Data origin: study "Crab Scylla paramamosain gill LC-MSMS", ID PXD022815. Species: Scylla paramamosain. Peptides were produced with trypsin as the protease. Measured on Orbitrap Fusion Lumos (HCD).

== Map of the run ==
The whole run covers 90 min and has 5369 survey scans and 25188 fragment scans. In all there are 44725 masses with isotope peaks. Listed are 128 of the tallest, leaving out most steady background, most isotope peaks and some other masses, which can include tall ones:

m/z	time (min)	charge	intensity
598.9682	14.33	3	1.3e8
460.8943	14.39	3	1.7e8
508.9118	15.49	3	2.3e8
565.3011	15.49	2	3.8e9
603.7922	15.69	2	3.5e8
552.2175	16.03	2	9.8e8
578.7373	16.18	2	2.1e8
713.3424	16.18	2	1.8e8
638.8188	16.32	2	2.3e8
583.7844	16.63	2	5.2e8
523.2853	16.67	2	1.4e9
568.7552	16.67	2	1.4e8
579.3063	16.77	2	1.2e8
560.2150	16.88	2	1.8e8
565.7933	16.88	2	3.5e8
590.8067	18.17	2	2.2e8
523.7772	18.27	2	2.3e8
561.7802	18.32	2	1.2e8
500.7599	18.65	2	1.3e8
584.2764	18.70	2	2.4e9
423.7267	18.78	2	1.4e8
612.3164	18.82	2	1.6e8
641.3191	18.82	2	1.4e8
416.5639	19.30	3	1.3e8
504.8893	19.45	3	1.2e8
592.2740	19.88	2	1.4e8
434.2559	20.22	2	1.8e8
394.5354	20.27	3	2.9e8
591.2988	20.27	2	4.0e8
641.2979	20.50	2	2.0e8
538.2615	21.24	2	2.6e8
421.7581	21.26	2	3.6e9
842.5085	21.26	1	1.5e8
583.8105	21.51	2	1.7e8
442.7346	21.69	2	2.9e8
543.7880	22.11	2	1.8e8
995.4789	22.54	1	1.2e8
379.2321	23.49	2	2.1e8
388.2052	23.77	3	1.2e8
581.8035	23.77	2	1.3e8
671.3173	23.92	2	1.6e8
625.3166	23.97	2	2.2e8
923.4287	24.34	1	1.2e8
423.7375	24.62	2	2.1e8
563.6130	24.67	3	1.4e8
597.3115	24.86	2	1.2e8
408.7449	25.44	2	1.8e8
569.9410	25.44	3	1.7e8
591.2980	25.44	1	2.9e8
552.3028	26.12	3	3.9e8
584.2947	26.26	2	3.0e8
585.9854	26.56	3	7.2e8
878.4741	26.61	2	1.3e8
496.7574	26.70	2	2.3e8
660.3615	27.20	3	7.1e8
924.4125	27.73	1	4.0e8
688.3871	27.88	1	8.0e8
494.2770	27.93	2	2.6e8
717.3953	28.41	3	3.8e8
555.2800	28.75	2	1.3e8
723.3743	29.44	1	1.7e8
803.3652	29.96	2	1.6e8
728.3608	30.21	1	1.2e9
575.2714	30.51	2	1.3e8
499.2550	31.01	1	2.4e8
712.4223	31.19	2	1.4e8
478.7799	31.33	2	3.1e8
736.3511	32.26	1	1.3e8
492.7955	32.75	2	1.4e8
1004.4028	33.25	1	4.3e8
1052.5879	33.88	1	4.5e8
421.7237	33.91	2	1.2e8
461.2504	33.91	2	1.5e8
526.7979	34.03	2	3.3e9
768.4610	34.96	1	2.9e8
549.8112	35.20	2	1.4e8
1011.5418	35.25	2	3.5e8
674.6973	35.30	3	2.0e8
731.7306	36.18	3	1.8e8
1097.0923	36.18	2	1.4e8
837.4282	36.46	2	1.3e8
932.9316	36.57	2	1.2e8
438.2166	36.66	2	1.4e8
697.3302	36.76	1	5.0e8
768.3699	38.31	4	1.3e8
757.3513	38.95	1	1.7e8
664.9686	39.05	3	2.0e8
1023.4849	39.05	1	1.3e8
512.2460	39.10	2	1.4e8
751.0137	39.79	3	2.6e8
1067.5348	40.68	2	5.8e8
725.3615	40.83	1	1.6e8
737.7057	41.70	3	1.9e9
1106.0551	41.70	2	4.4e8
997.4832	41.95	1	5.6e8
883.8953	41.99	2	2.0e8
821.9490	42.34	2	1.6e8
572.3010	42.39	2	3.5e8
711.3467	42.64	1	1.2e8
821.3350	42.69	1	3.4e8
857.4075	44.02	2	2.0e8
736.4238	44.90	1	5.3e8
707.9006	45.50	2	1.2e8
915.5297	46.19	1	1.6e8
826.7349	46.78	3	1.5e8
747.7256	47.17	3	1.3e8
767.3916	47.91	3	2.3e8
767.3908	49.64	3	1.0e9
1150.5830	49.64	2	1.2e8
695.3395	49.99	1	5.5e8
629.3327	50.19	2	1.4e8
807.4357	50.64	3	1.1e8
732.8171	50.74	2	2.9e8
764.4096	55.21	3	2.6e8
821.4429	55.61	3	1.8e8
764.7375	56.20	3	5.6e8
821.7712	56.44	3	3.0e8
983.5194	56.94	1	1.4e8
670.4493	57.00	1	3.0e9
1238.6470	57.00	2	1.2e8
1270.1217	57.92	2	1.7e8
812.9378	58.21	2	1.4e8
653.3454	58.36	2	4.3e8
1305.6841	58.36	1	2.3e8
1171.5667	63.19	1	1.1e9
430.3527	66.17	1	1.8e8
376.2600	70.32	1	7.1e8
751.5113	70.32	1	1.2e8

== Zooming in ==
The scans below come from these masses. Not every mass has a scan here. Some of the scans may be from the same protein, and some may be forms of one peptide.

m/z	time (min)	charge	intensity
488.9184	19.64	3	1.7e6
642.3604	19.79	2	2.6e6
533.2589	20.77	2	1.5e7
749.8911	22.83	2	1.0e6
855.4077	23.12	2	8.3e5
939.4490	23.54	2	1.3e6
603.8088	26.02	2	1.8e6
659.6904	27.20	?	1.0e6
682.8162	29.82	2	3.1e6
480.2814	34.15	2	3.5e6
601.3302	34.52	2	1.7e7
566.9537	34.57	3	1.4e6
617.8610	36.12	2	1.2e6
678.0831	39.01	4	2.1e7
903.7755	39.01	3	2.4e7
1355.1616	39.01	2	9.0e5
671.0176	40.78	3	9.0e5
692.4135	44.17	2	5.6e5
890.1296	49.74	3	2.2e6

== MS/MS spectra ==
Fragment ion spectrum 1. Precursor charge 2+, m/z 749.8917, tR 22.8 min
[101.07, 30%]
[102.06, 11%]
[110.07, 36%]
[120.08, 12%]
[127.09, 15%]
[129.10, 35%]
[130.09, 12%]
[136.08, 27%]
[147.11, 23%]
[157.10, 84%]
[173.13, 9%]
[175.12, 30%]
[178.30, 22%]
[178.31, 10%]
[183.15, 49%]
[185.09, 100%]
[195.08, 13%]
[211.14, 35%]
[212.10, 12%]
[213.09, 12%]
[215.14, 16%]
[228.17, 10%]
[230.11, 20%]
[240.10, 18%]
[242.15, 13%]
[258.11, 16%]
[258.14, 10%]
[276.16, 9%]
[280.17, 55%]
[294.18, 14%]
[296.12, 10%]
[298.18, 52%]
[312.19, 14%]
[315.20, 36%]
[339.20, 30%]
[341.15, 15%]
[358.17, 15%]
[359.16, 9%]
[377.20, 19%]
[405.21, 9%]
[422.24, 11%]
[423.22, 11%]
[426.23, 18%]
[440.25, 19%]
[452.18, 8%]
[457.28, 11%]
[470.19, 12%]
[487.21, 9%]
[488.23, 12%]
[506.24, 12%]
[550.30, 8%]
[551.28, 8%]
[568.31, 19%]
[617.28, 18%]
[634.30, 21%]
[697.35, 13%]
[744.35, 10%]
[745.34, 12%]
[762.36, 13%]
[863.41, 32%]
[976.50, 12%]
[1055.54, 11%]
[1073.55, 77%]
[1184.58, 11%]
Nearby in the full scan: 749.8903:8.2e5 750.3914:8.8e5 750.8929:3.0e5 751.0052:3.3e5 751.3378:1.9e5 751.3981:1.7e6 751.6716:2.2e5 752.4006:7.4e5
Call: SPLQPLTQQETEK [0.99]
Labelled peaks:
101.07 → Q immonium
102.06 → E immonium
129.10 → y1-H2O+
130.09 → y1-NH3+
147.11 → y1+
157.10 → a2+
183.15 → PL-CO internal
185.09 → b2+
211.14 → PL internal
212.10 → TQ-H2O internal
215.14 → LT internal
230.11 → TQ internal
240.10 → QE-H2O internal
242.15 → LQ internal
258.11 → QE internal
258.14 → y2-H2O+
276.16 → y2+
280.17 → b3-H2O+
294.18 → PLT-H2O internal
298.18 → b3+
312.19 → PLT internal
339.20 → PLQ internal
341.15 → QET-H2O internal
358.17 → TQQ internal
359.16 → QET internal
377.20 → y3+
426.23 → b4+
440.25 → QPLT internal
487.21 → TQQE internal
488.23 → y4-H2O+
506.24 → y4+
568.31 → PLTQQ internal
617.28 → y5-NH3+
634.30 → y5+
697.35 → PLTQQE internal
744.35 → y6-H2O+
745.34 → y6-NH3+
762.36 → y6+
863.41 → y7+
976.50 → y8+
1055.54 → y9-H2O+
1073.55 → y9+
1184.58 → y10-NH3+

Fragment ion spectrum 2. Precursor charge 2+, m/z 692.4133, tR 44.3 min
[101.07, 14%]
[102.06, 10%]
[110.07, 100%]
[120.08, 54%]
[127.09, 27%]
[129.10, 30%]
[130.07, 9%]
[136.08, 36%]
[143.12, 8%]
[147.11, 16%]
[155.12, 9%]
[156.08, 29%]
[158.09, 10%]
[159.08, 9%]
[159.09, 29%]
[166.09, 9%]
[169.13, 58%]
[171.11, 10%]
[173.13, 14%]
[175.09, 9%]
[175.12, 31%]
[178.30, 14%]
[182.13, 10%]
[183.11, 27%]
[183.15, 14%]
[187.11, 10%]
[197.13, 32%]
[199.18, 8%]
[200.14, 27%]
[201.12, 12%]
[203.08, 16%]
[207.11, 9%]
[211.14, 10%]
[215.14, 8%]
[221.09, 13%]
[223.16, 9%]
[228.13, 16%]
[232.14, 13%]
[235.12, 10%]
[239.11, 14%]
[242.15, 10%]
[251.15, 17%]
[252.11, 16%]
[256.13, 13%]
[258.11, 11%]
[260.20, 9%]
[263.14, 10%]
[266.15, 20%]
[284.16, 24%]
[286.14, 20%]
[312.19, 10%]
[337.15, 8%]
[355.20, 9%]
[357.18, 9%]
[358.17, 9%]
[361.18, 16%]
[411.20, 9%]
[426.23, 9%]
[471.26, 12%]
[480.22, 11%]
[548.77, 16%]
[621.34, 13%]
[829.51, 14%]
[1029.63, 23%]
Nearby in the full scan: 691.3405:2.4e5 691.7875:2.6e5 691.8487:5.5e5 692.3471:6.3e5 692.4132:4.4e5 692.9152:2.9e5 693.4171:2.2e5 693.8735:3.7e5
Call: SAPVSITAANIVLK [0.85]; alternatively another sequence or form [0.15]
Labelled peaks:
129.10 → y1-H2O+
147.11 → y1+
159.08 → b2+
228.13 → a3+
256.13 → b3+
260.20 → y2+
355.20 → b4+
829.51 → y8+
1029.63 → y10+

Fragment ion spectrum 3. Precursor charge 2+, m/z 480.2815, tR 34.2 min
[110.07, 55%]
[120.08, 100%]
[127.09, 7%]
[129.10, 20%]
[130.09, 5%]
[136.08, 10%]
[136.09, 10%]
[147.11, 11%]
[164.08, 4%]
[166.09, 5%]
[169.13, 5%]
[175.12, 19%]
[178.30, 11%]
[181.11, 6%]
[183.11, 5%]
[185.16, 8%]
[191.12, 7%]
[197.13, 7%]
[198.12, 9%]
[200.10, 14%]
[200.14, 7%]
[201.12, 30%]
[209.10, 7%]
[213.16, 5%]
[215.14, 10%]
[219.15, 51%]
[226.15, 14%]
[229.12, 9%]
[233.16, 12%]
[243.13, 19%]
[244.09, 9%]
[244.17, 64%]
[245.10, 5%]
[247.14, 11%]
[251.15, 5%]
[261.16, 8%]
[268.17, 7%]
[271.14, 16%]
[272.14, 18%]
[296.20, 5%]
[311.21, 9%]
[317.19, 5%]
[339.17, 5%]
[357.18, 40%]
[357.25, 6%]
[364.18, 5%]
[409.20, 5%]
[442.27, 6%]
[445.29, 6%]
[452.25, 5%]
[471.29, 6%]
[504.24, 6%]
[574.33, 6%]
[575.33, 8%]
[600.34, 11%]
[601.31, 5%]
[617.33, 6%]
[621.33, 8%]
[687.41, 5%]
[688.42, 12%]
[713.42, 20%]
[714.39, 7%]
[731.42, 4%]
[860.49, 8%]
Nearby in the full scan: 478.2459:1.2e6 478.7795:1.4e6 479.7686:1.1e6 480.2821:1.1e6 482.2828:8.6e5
Call: VFLENLPK [0.99]
Labelled peaks:
120.08 → F immonium
129.10 → y1-H2O+
130.09 → y1-NH3+
147.11 → y1+
219.15 → a2+
226.15 → y2-H2O+
244.17 → y2+
247.14 → b2+
339.17 → LEN-H2O internal
357.18 → LEN internal
357.25 → y3+
471.29 → y4+
504.24 → FLEN internal
600.34 → y5+
713.42 → y6+
860.49 → y7+

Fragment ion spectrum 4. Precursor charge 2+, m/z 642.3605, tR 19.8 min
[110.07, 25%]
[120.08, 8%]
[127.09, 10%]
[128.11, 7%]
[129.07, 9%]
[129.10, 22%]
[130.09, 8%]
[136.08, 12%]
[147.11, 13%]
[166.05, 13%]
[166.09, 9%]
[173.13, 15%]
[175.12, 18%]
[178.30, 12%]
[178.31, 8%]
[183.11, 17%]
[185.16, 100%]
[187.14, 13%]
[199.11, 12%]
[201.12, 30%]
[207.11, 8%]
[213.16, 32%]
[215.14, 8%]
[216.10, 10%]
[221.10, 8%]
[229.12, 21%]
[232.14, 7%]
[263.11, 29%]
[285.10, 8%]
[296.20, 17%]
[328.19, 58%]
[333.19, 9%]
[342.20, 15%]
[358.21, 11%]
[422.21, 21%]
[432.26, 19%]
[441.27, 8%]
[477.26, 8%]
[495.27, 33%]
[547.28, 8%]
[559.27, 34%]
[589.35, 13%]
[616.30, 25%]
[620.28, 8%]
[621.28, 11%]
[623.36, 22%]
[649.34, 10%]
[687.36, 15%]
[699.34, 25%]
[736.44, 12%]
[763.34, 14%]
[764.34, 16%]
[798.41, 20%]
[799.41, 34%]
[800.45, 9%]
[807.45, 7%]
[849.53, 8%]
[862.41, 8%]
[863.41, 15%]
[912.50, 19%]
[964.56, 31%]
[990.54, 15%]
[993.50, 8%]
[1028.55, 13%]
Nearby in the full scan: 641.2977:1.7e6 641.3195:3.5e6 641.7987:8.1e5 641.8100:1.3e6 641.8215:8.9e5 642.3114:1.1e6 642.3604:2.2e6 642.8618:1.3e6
Call: VIDLIK(+43.01)HM(+15.99)QK [0.25]; alternatively (+43.01)-VIDLIKHM(+15.99)QK [0.10]; alternatively another sequence or form [0.65]
Too few site-determining ions to place the modification firmly.
Labelled peaks, taking the likeliest candidate:
110.07 → H immonium
129.10 → y1-H2O+
130.09 → y1-NH3+
147.11 → y1+
185.16 → a2+
213.16 → b2+
328.19 → b3+
342.20 → IDL internal
358.21 → y3-CH4SO+
422.21 → y3+
441.27 → b4+
495.27 → y4-CH4SO+
559.27 → y4+

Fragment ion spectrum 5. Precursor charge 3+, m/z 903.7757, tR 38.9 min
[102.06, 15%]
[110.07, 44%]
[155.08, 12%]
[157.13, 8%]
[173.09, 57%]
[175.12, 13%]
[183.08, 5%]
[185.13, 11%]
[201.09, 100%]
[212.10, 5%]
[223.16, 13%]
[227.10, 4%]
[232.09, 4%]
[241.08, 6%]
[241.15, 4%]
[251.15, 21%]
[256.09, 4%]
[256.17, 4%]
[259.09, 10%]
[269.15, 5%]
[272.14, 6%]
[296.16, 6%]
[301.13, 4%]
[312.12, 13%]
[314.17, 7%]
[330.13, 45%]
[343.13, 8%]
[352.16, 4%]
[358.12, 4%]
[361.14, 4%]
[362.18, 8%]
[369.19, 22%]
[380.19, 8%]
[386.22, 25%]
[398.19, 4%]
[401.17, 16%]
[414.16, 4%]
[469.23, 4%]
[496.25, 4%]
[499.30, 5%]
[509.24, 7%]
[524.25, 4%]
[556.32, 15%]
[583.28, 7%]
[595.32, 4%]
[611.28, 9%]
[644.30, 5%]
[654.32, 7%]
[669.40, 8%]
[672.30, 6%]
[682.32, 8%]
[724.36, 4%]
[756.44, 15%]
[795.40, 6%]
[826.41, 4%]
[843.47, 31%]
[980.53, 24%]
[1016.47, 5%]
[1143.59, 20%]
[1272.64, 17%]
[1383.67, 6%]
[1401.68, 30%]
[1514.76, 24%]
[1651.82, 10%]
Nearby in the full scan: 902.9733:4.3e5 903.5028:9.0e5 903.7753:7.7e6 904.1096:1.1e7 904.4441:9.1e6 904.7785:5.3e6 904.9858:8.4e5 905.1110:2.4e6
Call: AEEALASGSELHLEEYHSSLGLPNR [0.99]
Labelled peaks:
102.06 → E immonium
110.07 → H immonium
157.13 → AL-CO internal
173.09 → a2+
175.12 → y1+
183.08 → b2-H2O+
185.13 → AL internal
201.09 → b2+
212.10 → PN internal
223.16 → LH-CO internal
232.09 → SGS internal
241.08 → EE-H2O internal
251.15 → LH internal
256.17 → ALA internal
259.09 → EE internal
272.14 → y2-NH3+
296.16 → EAL-H2O internal
301.13 → YH internal
312.12 → b3-H2O+
314.17 → EAL internal
330.13 → b3+
361.14 → SGSE internal
362.18 → ELH-H2O internal
369.19 → y3-NH3+
380.19 → ELH internal
386.22 → y3+
401.17 → b4+
499.30 → y4+
509.24 → HLEE internal
556.32 → y5+
669.40 → y6+
756.44 → y7+
826.41 → y14++
843.47 → y8+
980.53 → y9+
1143.59 → y10+
1272.64 → y11+
1383.67 → y12-H2O+
1401.68 → y12+
1514.76 → y13+
1651.82 → y14+

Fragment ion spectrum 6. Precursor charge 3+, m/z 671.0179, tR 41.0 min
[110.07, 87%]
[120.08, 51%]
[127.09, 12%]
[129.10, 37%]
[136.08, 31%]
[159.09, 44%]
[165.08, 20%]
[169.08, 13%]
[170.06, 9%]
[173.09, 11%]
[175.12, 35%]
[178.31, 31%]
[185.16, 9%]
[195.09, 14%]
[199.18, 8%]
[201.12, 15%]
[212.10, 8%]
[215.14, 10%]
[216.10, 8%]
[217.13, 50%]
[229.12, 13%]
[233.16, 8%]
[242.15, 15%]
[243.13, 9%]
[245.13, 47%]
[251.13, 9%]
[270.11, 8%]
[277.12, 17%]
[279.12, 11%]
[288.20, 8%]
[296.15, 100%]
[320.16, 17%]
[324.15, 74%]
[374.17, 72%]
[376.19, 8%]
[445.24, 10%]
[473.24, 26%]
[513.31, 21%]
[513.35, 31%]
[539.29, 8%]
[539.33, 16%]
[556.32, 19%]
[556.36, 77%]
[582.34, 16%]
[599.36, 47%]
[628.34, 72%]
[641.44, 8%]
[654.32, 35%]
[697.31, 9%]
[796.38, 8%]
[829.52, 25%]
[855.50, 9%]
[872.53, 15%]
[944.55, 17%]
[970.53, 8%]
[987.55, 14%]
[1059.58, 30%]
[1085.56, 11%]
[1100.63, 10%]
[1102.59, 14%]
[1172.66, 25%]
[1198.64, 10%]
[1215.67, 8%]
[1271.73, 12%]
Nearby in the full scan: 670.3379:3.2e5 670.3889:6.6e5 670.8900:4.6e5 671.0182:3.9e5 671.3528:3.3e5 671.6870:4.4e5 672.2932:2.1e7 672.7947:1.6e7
Call: HWPFEVIDDSTKPK(+43.01)IR [0.85]; alternatively another sequence or form [0.15]
Labelled peaks:
110.07 → H immonium
120.08 → F immonium
159.09 → W immonium
175.12 → y1+
288.20 → y2+
296.15 → a2+
324.15 → b2+
374.17 → PFE internal
376.19 → FEV internal
473.24 → PFEV internal
539.33 → y4-NH3+
556.36 → y4+
697.31 → b5+
796.38 → b6+
855.50 → y7-NH3+
872.53 → y7+
970.53 → y8-NH3+
987.55 → y8+
1085.56 → y9-NH3+
1102.59 → y9+
1198.64 → y10-NH3+
1215.67 → y10+

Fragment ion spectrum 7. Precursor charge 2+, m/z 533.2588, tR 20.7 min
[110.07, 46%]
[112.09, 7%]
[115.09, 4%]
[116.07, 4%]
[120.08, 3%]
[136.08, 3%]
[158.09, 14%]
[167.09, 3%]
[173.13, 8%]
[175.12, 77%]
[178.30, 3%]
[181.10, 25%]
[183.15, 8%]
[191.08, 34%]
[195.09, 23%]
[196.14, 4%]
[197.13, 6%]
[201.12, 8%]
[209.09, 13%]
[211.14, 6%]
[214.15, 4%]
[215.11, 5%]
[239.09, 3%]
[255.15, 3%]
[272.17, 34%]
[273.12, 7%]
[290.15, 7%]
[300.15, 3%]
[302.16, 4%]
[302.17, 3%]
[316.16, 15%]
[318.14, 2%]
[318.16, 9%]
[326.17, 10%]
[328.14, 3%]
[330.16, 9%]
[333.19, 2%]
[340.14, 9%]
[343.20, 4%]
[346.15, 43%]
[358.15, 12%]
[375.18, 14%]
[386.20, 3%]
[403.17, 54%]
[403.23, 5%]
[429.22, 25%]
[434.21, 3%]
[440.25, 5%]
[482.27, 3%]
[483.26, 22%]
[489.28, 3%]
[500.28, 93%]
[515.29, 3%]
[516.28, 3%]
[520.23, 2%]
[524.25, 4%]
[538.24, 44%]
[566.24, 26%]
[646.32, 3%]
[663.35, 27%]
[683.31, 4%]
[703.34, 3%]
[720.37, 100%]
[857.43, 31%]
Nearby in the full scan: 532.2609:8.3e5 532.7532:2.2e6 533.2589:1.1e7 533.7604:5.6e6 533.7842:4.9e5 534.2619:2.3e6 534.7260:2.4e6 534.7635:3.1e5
Call: (-17.03)-QPHGYPLDR [0.99]
Labelled peaks:
110.07 → H immonium
112.09 → R-NH3 immonium
136.08 → Y immonium
158.09 → y1-NH3+
167.09 → HG-CO internal
175.12 → y1+
181.10 → a2+
183.15 → PL-CO internal
191.08 → b2-H2O+
195.09 → HG internal
209.09 → b2+
211.14 → PL internal
273.12 → y2-NH3+
290.15 → y2+
318.14 → GYP internal
318.16 → a3+
326.17 → PLD internal
328.14 → b3-H2O+
346.15 → b3+
358.15 → HGY internal
375.18 → a4+
386.20 → y3-NH3+
403.17 → b4+
403.23 → y3+
429.22 → y7++
482.27 → y4-H2O+
483.26 → y4-NH3+
500.28 → y4+
524.25 → prec-H2O++
538.24 → a5+
566.24 → b5+
646.32 → y5-NH3+
663.35 → y5+
703.34 → y6-NH3+
720.37 → y6+
857.43 → y7+

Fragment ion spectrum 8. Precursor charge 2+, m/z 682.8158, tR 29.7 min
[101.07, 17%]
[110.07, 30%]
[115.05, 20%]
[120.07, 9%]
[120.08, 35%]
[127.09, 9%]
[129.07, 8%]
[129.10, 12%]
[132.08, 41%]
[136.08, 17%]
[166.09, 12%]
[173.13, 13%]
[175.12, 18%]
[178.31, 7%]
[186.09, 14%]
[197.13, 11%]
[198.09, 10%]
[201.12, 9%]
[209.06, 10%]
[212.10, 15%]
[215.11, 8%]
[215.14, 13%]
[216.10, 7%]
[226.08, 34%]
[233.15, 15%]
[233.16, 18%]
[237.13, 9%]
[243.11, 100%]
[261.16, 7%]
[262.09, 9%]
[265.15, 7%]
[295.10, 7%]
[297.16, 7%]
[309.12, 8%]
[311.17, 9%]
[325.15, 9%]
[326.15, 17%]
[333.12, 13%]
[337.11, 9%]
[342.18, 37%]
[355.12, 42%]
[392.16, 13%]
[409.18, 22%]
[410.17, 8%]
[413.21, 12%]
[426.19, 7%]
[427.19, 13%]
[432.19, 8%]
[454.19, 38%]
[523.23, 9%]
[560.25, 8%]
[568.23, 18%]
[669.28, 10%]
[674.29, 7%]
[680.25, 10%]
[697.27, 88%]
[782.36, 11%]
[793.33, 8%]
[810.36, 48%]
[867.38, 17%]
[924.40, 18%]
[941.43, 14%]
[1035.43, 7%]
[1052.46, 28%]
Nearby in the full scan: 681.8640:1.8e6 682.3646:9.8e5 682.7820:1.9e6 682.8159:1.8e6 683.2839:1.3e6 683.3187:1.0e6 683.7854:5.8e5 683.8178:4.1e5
Call: NQVAM(+15.99)NPNNTVF [0.99]
Labelled peaks:
101.07 → Q immonium
120.08 → F immonium
166.09 → y1+
215.11 → a2+
226.08 → b2-NH3+
243.11 → b2+
265.15 → y2+
325.15 → b3-NH3+
326.15 → NPN internal
333.12 → AM(+15.99)N internal
342.18 → b3+
413.21 → b4+
427.19 → PNNT internal
432.19 → VAM(+15.99)N internal
560.25 → b5+
674.29 → b6+
867.38 → b8-H2O+

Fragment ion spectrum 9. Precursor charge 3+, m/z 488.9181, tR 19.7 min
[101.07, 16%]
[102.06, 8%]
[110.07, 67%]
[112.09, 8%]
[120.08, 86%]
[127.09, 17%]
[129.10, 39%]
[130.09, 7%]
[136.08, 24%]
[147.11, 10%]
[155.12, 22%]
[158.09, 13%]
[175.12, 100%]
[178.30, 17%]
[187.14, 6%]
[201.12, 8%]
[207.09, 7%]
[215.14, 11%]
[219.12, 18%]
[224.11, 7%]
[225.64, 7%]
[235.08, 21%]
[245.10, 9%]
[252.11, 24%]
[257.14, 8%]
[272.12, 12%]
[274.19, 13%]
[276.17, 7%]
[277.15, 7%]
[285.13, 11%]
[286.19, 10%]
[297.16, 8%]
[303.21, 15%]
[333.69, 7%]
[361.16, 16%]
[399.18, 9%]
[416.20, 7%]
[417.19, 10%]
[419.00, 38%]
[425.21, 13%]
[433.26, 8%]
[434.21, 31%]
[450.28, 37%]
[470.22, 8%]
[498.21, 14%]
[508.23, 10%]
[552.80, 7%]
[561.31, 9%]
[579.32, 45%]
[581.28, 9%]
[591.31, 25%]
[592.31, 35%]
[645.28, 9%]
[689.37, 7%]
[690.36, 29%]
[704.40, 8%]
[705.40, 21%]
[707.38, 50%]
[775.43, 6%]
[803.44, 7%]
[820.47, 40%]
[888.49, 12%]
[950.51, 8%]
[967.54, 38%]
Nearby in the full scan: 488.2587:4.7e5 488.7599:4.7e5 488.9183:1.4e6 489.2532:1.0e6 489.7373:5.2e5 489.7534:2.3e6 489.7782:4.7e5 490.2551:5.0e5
Call: M(+15.99)VNHFLQEFKR [0.99]
Labelled peaks:
101.07 → Q immonium
102.06 → E immonium
110.07 → H immonium
112.09 → R-NH3 immonium
120.08 → F immonium
158.09 → y1-NH3+
175.12 → y1+
219.12 → a2+
224.11 → NH-CO internal
225.64 → y3++
252.11 → NH internal
257.14 → HF-CO internal
276.17 → FK internal
285.13 → HF internal
286.19 → y2-NH3+
297.16 → b3-CH4SO+
303.21 → y2+
399.18 → NHF internal
433.26 → y3-NH3+
434.21 → b4-CH4SO+
450.28 → y3+
470.22 → a4+
498.21 → b4+
552.80 → y8++
561.31 → y4-H2O+
579.32 → y4+
581.28 → b5-CH4SO+
645.28 → b5+
689.37 → y5-H2O+
690.36 → y5-NH3+
707.38 → y5+
803.44 → y6-NH3+
820.47 → y6+
950.51 → y7-NH3+
967.54 → y7+

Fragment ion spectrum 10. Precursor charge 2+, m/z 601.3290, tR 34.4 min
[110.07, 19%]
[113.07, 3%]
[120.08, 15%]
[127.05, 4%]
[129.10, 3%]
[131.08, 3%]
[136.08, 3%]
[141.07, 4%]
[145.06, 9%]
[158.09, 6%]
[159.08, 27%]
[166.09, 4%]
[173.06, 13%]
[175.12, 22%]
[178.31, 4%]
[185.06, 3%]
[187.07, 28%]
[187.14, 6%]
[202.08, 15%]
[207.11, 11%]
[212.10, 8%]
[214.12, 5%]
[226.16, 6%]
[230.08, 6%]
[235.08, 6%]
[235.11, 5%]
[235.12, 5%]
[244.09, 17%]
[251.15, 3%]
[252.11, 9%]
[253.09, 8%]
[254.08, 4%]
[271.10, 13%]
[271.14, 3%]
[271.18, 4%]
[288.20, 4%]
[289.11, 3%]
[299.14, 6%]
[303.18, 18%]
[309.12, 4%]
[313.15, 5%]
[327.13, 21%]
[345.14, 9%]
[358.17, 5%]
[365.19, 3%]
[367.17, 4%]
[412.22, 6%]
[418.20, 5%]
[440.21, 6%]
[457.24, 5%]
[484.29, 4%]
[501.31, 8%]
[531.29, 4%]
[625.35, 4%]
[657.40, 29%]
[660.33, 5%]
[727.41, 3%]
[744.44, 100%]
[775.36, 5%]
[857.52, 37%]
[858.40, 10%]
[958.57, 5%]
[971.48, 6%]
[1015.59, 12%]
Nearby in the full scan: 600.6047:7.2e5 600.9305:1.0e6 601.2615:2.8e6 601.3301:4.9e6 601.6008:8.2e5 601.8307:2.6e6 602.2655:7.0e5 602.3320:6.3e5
Call: DAGTISGVNVLR [0.99]
Labelled peaks:
127.05 → SG-H2O internal
145.06 → SG internal
158.09 → y1-NH3+
159.08 → a2+
175.12 → y1+
187.07 → b2+
214.12 → VN internal
244.09 → b3+
271.14 → GVN internal
271.18 → y2-NH3+
288.20 → y2+
327.13 → b4-H2O+
345.14 → b4+
358.17 → SGVN internal
440.21 → b5-H2O+
484.29 → y4-NH3+
501.31 → y4+
657.40 → y6+
727.41 → y7-NH3+
744.44 → y7+
857.52 → y8+
958.57 → y9+
1015.59 → y10+

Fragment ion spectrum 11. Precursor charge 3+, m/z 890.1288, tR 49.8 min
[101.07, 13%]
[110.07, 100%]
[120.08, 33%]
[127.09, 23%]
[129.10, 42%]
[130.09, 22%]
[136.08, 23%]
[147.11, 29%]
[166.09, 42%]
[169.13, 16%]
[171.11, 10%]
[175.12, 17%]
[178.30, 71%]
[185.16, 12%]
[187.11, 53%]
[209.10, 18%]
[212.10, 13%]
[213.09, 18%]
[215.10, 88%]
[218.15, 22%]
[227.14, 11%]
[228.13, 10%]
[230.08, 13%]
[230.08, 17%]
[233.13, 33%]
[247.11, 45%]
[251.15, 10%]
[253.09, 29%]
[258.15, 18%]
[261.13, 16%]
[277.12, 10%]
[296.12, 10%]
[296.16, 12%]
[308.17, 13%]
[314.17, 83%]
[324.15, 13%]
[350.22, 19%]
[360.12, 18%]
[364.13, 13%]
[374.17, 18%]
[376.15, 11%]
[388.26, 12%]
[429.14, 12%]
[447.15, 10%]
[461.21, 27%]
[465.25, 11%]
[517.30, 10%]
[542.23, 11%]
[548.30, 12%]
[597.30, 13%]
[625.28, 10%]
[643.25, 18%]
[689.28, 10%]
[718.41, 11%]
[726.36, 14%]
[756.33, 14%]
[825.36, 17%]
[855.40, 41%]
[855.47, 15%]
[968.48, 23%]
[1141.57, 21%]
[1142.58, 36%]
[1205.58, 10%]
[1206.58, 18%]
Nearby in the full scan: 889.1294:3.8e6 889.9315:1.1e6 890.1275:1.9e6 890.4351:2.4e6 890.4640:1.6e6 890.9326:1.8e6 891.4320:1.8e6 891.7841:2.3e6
Call: VLHDNFEIVQGLM(+15.99)TTVHAVTATQK [0.90]
Labelled peaks:
101.07 → Q immonium
110.07 → H immonium
120.08 → F immonium
129.10 → y1-H2O+
130.09 → y1-NH3+
147.11 → y1+
185.16 → a2+
258.15 → y2-NH3+
308.17 → VHA internal
350.22 → b3+
465.25 → b4+
548.30 → y5+
718.41 → y7+
726.36 → b6+
855.40 → b7+
855.47 → y8+
968.48 → b8+

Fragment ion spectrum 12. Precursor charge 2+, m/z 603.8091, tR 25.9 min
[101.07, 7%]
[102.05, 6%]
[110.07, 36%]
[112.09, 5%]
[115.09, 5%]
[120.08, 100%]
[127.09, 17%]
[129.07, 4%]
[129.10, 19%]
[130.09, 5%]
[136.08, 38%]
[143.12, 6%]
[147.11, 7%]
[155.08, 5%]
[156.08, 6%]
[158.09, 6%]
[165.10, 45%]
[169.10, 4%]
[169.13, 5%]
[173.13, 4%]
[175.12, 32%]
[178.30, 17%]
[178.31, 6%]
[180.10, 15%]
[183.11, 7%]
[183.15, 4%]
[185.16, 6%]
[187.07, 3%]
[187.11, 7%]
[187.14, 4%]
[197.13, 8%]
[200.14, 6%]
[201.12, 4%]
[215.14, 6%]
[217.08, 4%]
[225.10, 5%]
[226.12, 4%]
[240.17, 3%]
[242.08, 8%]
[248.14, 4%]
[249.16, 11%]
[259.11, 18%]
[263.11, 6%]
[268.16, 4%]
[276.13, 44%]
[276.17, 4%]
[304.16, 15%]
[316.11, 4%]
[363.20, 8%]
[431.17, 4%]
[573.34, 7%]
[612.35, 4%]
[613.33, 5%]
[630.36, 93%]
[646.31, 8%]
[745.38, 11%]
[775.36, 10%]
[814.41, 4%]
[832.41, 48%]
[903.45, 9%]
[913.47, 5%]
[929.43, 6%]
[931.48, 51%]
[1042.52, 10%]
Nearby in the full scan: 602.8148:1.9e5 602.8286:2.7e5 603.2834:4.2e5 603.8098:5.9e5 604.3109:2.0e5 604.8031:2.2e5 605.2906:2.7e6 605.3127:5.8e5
Call: FQVSDGPISTR [0.99]
Labelled peaks:
101.07 → Q immonium
112.09 → R-NH3 immonium
120.08 → F immonium
127.09 → GP-CO internal
155.08 → GP internal
158.09 → y1-NH3+
169.10 → VS-H2O internal
173.13 → IS-CO internal
175.12 → y1+
183.11 → IS-H2O internal
187.11 → VS internal
201.12 → IS internal
248.14 → a2+
259.11 → b2-NH3+
268.16 → GPI internal
276.13 → b2+
276.17 → y2+
363.20 → y3+
573.34 → y5+
612.35 → y6-H2O+
613.33 → y6-NH3+
630.36 → y6+
745.38 → y7+
814.41 → y8-H2O+
832.41 → y8+
913.47 → y9-H2O+
931.48 → y9+
1042.52 → y10-NH3+

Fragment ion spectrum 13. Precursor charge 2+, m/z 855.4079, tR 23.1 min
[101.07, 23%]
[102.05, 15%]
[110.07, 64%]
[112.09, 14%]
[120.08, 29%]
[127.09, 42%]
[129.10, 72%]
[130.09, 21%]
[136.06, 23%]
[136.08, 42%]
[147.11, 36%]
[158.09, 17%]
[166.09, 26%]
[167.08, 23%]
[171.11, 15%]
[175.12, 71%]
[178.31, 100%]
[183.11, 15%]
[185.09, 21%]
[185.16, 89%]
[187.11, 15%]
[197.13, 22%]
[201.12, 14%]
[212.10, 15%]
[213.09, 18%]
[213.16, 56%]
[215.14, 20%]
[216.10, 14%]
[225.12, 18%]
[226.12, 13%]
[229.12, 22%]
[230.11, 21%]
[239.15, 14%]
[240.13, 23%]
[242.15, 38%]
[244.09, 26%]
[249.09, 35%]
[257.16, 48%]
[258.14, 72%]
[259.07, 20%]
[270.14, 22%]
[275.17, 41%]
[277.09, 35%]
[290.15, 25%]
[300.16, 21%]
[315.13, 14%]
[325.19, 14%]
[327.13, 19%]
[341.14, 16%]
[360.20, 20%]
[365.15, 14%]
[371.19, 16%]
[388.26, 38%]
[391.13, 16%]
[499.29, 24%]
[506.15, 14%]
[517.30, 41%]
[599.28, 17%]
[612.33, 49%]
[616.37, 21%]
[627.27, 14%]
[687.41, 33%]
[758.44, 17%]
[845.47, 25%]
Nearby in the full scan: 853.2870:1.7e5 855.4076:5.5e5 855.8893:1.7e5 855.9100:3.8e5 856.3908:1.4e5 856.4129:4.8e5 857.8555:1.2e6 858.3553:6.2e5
Call: LVM(+15.99)ENDM(+15.99)SAAVELQK [0.99]
Labelled peaks:
101.07 → Q immonium
102.05 → E immonium
129.10 → y1-H2O+
130.09 → y1-NH3+
147.11 → y1+
185.16 → a2+
212.10 → SAA-H2O internal
213.16 → b2+
230.11 → SAA internal
242.15 → AAV internal
257.16 → y2-H2O+
258.14 → y2-NH3+
275.17 → y2+
300.16 → AVE internal
360.20 → b3+
371.19 → ELQ internal
388.26 → y3+
391.13 → M(+15.99)EN internal
499.29 → y4-H2O+
506.15 → M(+15.99)END internal
517.30 → y4+
616.37 → y5+
687.41 → y6+
758.44 → y7+
845.47 → y8+

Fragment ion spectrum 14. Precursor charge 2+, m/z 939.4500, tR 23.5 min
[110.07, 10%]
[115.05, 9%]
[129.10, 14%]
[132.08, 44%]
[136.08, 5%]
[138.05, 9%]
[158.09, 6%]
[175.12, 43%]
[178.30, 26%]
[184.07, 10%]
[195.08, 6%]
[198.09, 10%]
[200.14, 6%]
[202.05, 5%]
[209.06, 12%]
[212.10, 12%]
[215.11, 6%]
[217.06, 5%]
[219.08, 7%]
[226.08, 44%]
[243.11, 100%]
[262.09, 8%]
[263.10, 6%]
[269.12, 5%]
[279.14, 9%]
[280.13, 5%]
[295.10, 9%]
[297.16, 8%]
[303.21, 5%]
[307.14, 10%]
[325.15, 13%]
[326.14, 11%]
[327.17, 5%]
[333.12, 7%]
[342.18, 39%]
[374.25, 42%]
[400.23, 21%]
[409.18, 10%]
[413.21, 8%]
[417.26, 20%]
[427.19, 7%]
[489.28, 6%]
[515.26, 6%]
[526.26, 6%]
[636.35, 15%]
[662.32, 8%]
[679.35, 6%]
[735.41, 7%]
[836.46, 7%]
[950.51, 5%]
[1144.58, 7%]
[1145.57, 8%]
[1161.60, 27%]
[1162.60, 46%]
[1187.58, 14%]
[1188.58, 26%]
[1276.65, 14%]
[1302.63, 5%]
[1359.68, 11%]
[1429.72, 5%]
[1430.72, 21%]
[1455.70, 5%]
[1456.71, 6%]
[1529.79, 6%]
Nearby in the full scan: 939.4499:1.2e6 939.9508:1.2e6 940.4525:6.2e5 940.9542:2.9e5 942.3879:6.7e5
Call: unassigned

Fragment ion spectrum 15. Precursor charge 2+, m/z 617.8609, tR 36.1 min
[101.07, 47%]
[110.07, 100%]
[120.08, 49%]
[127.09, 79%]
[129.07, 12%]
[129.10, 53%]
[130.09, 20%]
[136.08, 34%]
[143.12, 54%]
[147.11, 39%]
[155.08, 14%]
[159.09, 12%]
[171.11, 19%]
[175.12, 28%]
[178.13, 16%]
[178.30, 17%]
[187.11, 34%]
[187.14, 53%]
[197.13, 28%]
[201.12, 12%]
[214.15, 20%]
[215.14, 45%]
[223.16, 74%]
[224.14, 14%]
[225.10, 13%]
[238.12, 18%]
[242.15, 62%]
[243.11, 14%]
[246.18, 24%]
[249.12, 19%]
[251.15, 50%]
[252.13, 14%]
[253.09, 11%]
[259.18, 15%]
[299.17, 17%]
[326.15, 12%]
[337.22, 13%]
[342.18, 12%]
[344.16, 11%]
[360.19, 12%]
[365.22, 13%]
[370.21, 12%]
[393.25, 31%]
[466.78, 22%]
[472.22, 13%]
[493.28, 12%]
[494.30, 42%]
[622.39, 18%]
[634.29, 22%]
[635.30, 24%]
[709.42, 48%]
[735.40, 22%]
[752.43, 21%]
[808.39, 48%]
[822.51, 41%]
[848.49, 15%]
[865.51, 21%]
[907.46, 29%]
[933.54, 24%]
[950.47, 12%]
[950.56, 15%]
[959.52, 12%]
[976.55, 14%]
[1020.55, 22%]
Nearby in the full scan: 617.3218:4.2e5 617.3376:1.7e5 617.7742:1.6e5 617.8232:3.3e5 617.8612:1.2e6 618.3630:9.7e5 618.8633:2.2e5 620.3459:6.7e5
Call: AGIQLSK(+43.01)TFVK [0.85]; alternatively another sequence or form [0.15]
Labelled peaks:
101.07 → a2+
120.08 → F immonium
129.07 → b2+
129.10 → y1-H2O+
130.09 → y1-NH3+
147.11 → y1+
214.15 → a3+
224.14 → b3-H2O+
242.15 → b3+
246.18 → y2+
299.17 → GIQ internal
342.18 → SK(+43.01)T-H2O internal
360.19 → SK(+43.01)T internal
370.21 → b4+
393.25 → y3+
494.30 → y4+
735.40 → y6-NH3+
752.43 → y6+
848.49 → y7-NH3+
865.51 → y7+
976.55 → y8-NH3+

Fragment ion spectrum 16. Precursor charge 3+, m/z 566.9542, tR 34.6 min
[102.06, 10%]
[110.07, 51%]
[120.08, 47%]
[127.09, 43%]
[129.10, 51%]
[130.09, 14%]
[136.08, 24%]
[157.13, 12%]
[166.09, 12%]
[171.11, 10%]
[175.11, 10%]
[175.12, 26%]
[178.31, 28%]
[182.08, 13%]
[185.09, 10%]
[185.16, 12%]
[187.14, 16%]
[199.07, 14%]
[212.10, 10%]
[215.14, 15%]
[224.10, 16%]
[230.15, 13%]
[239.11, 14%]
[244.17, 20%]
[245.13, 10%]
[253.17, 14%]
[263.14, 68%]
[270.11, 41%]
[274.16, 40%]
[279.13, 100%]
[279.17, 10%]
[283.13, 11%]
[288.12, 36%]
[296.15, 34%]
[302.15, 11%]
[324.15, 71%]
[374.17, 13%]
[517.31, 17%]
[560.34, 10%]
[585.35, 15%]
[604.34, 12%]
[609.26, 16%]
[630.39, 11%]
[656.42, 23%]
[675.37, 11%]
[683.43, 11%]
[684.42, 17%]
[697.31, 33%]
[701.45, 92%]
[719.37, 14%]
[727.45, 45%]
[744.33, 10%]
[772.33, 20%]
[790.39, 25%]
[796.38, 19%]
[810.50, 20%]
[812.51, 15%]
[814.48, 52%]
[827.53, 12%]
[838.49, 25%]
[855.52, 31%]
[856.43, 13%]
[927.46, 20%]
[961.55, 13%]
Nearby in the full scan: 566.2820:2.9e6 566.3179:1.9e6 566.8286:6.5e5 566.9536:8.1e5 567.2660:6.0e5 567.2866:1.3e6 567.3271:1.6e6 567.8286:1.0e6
Relative to scan 6, the neutral mass is about 312.19 Da lighter. Shared peaks include that scan's b2+, b5+ and b6+. Moved by the same mass: scan 6's y4+ to 244.17 (y2+ here), y7+ to 560.34 (y5+ here), y8+ to 675.37 (y6+ here), y9+ to 790.39 (y7+ here).
Call: HWPFEVIDDSTKPK [0.99]
Labelled peaks:
102.06 → E immonium
110.07 → H immonium
120.08 → F immonium
129.10 → y1-H2O+
130.09 → y1-NH3+
244.17 → y2+
296.15 → a2+
324.15 → b2+
374.17 → PFE internal
560.34 → y5+
675.37 → y6+
697.31 → b5+
790.39 → y7+
796.38 → b6+

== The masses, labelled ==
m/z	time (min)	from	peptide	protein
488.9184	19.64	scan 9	M(+15.99)VNHFLQEFKR	Heat shock 70 kDa protein cognate 4 (A0AAW0SHK9)
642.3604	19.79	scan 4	VIDLIK(+43.01)HM(+15.99)QK (only a guess)	Glyceraldehyde-3-phosphate dehydrogenase (A0AAW0USP9), if the peptide is right
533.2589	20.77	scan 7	(-17.03)-QPHGYPLDR	Hemocyanin subunit 1 (A0A0U1ZVT9)
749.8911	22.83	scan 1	SPLQPLTQQETEK	4-hydroxy-2-oxoglutarate aldolase, mitochondrial (A0AAW0USC0)
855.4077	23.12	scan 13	LVM(+15.99)ENDM(+15.99)SAAVELQK	4-hydroxy-2-oxoglutarate aldolase, mitochondrial (A0AAW0USC0)
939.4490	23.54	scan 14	not assigned	-
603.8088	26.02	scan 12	FQVSDGPISTR	Cytosolic purine 5'-nucleotidase (A0AAW0UV08)
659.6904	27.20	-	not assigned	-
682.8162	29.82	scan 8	NQVAM(+15.99)NPNNTVF	Heat shock 70 kDa protein cognate 4 (A0AAW0SHK9)
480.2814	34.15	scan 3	VFLENLPK	RRM domain-containing protein (A0AAW0US03)
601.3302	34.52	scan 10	DAGTISGVNVLR	Heat shock 70 kDa protein cognate 4 (A0AAW0SHK9)
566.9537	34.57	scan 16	HWPFEVIDDSTKPK	Heat shock 70 kDa protein cognate 4 (A0AAW0SHK9)
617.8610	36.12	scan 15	AGIQLSK(+43.01)TFVK	Glyceraldehyde-3-phosphate dehydrogenase (A0AAW0USP9)
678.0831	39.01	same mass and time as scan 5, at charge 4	AEEALASGSELHLEEYHSSLGLPNR	Hemocyanin subunit 1 (A0A0U1ZVT9)
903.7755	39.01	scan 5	AEEALASGSELHLEEYHSSLGLPNR	Hemocyanin subunit 1 (A0A0U1ZVT9)
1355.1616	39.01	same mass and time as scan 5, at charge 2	AEEALASGSELHLEEYHSSLGLPNR	Hemocyanin subunit 1 (A0A0U1ZVT9)
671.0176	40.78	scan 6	HWPFEVIDDSTKPK(+43.01)IR	Heat shock 70 kDa protein cognate 4 (A0AAW0SHK9)
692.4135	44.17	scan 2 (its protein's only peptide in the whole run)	SAPVSITAANIVLK	Signal peptidase complex subunit 3 (A0AAW0SSY1) (rests on one peptide)
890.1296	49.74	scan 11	VLHDNFEIVQGLM(+15.99)TTVHAVTATQK	Glyceraldehyde-3-phosphate dehydrogenase (A0AAW0USP9)

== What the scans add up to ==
- Scans 1 and 13: 2 peptides of 4-hydroxy-2-oxoglutarate aldolase, mitochondrial (O3P69_000926, A0AAW0USC0). These scans cover residues 305-319 and 353-365 of its 376 residues.
- Scans 5 and 7: 2 peptides of Hemocyanin subunit 1 (A0A0U1ZVT9). These scans cover residues 566-590 and 641-649 of its 676 residues.
- Scans 6, 8, 9, 10 and 16: 5 peptides of Heat shock 70 kDa protein cognate 4 (O3P69_009666, A0AAW0SHK9). These scans cover residues 96-107, 128-143, 199-210 and 276-286 of its 689 residues.
- Scans 11 and 15: 2 peptides of Glyceraldehyde-3-phosphate dehydrogenase (O3P69_000981, A0AAW0USP9). These scans cover residues 160-183 and 296-306 of its 334 residues. Scan 4 may belong here too.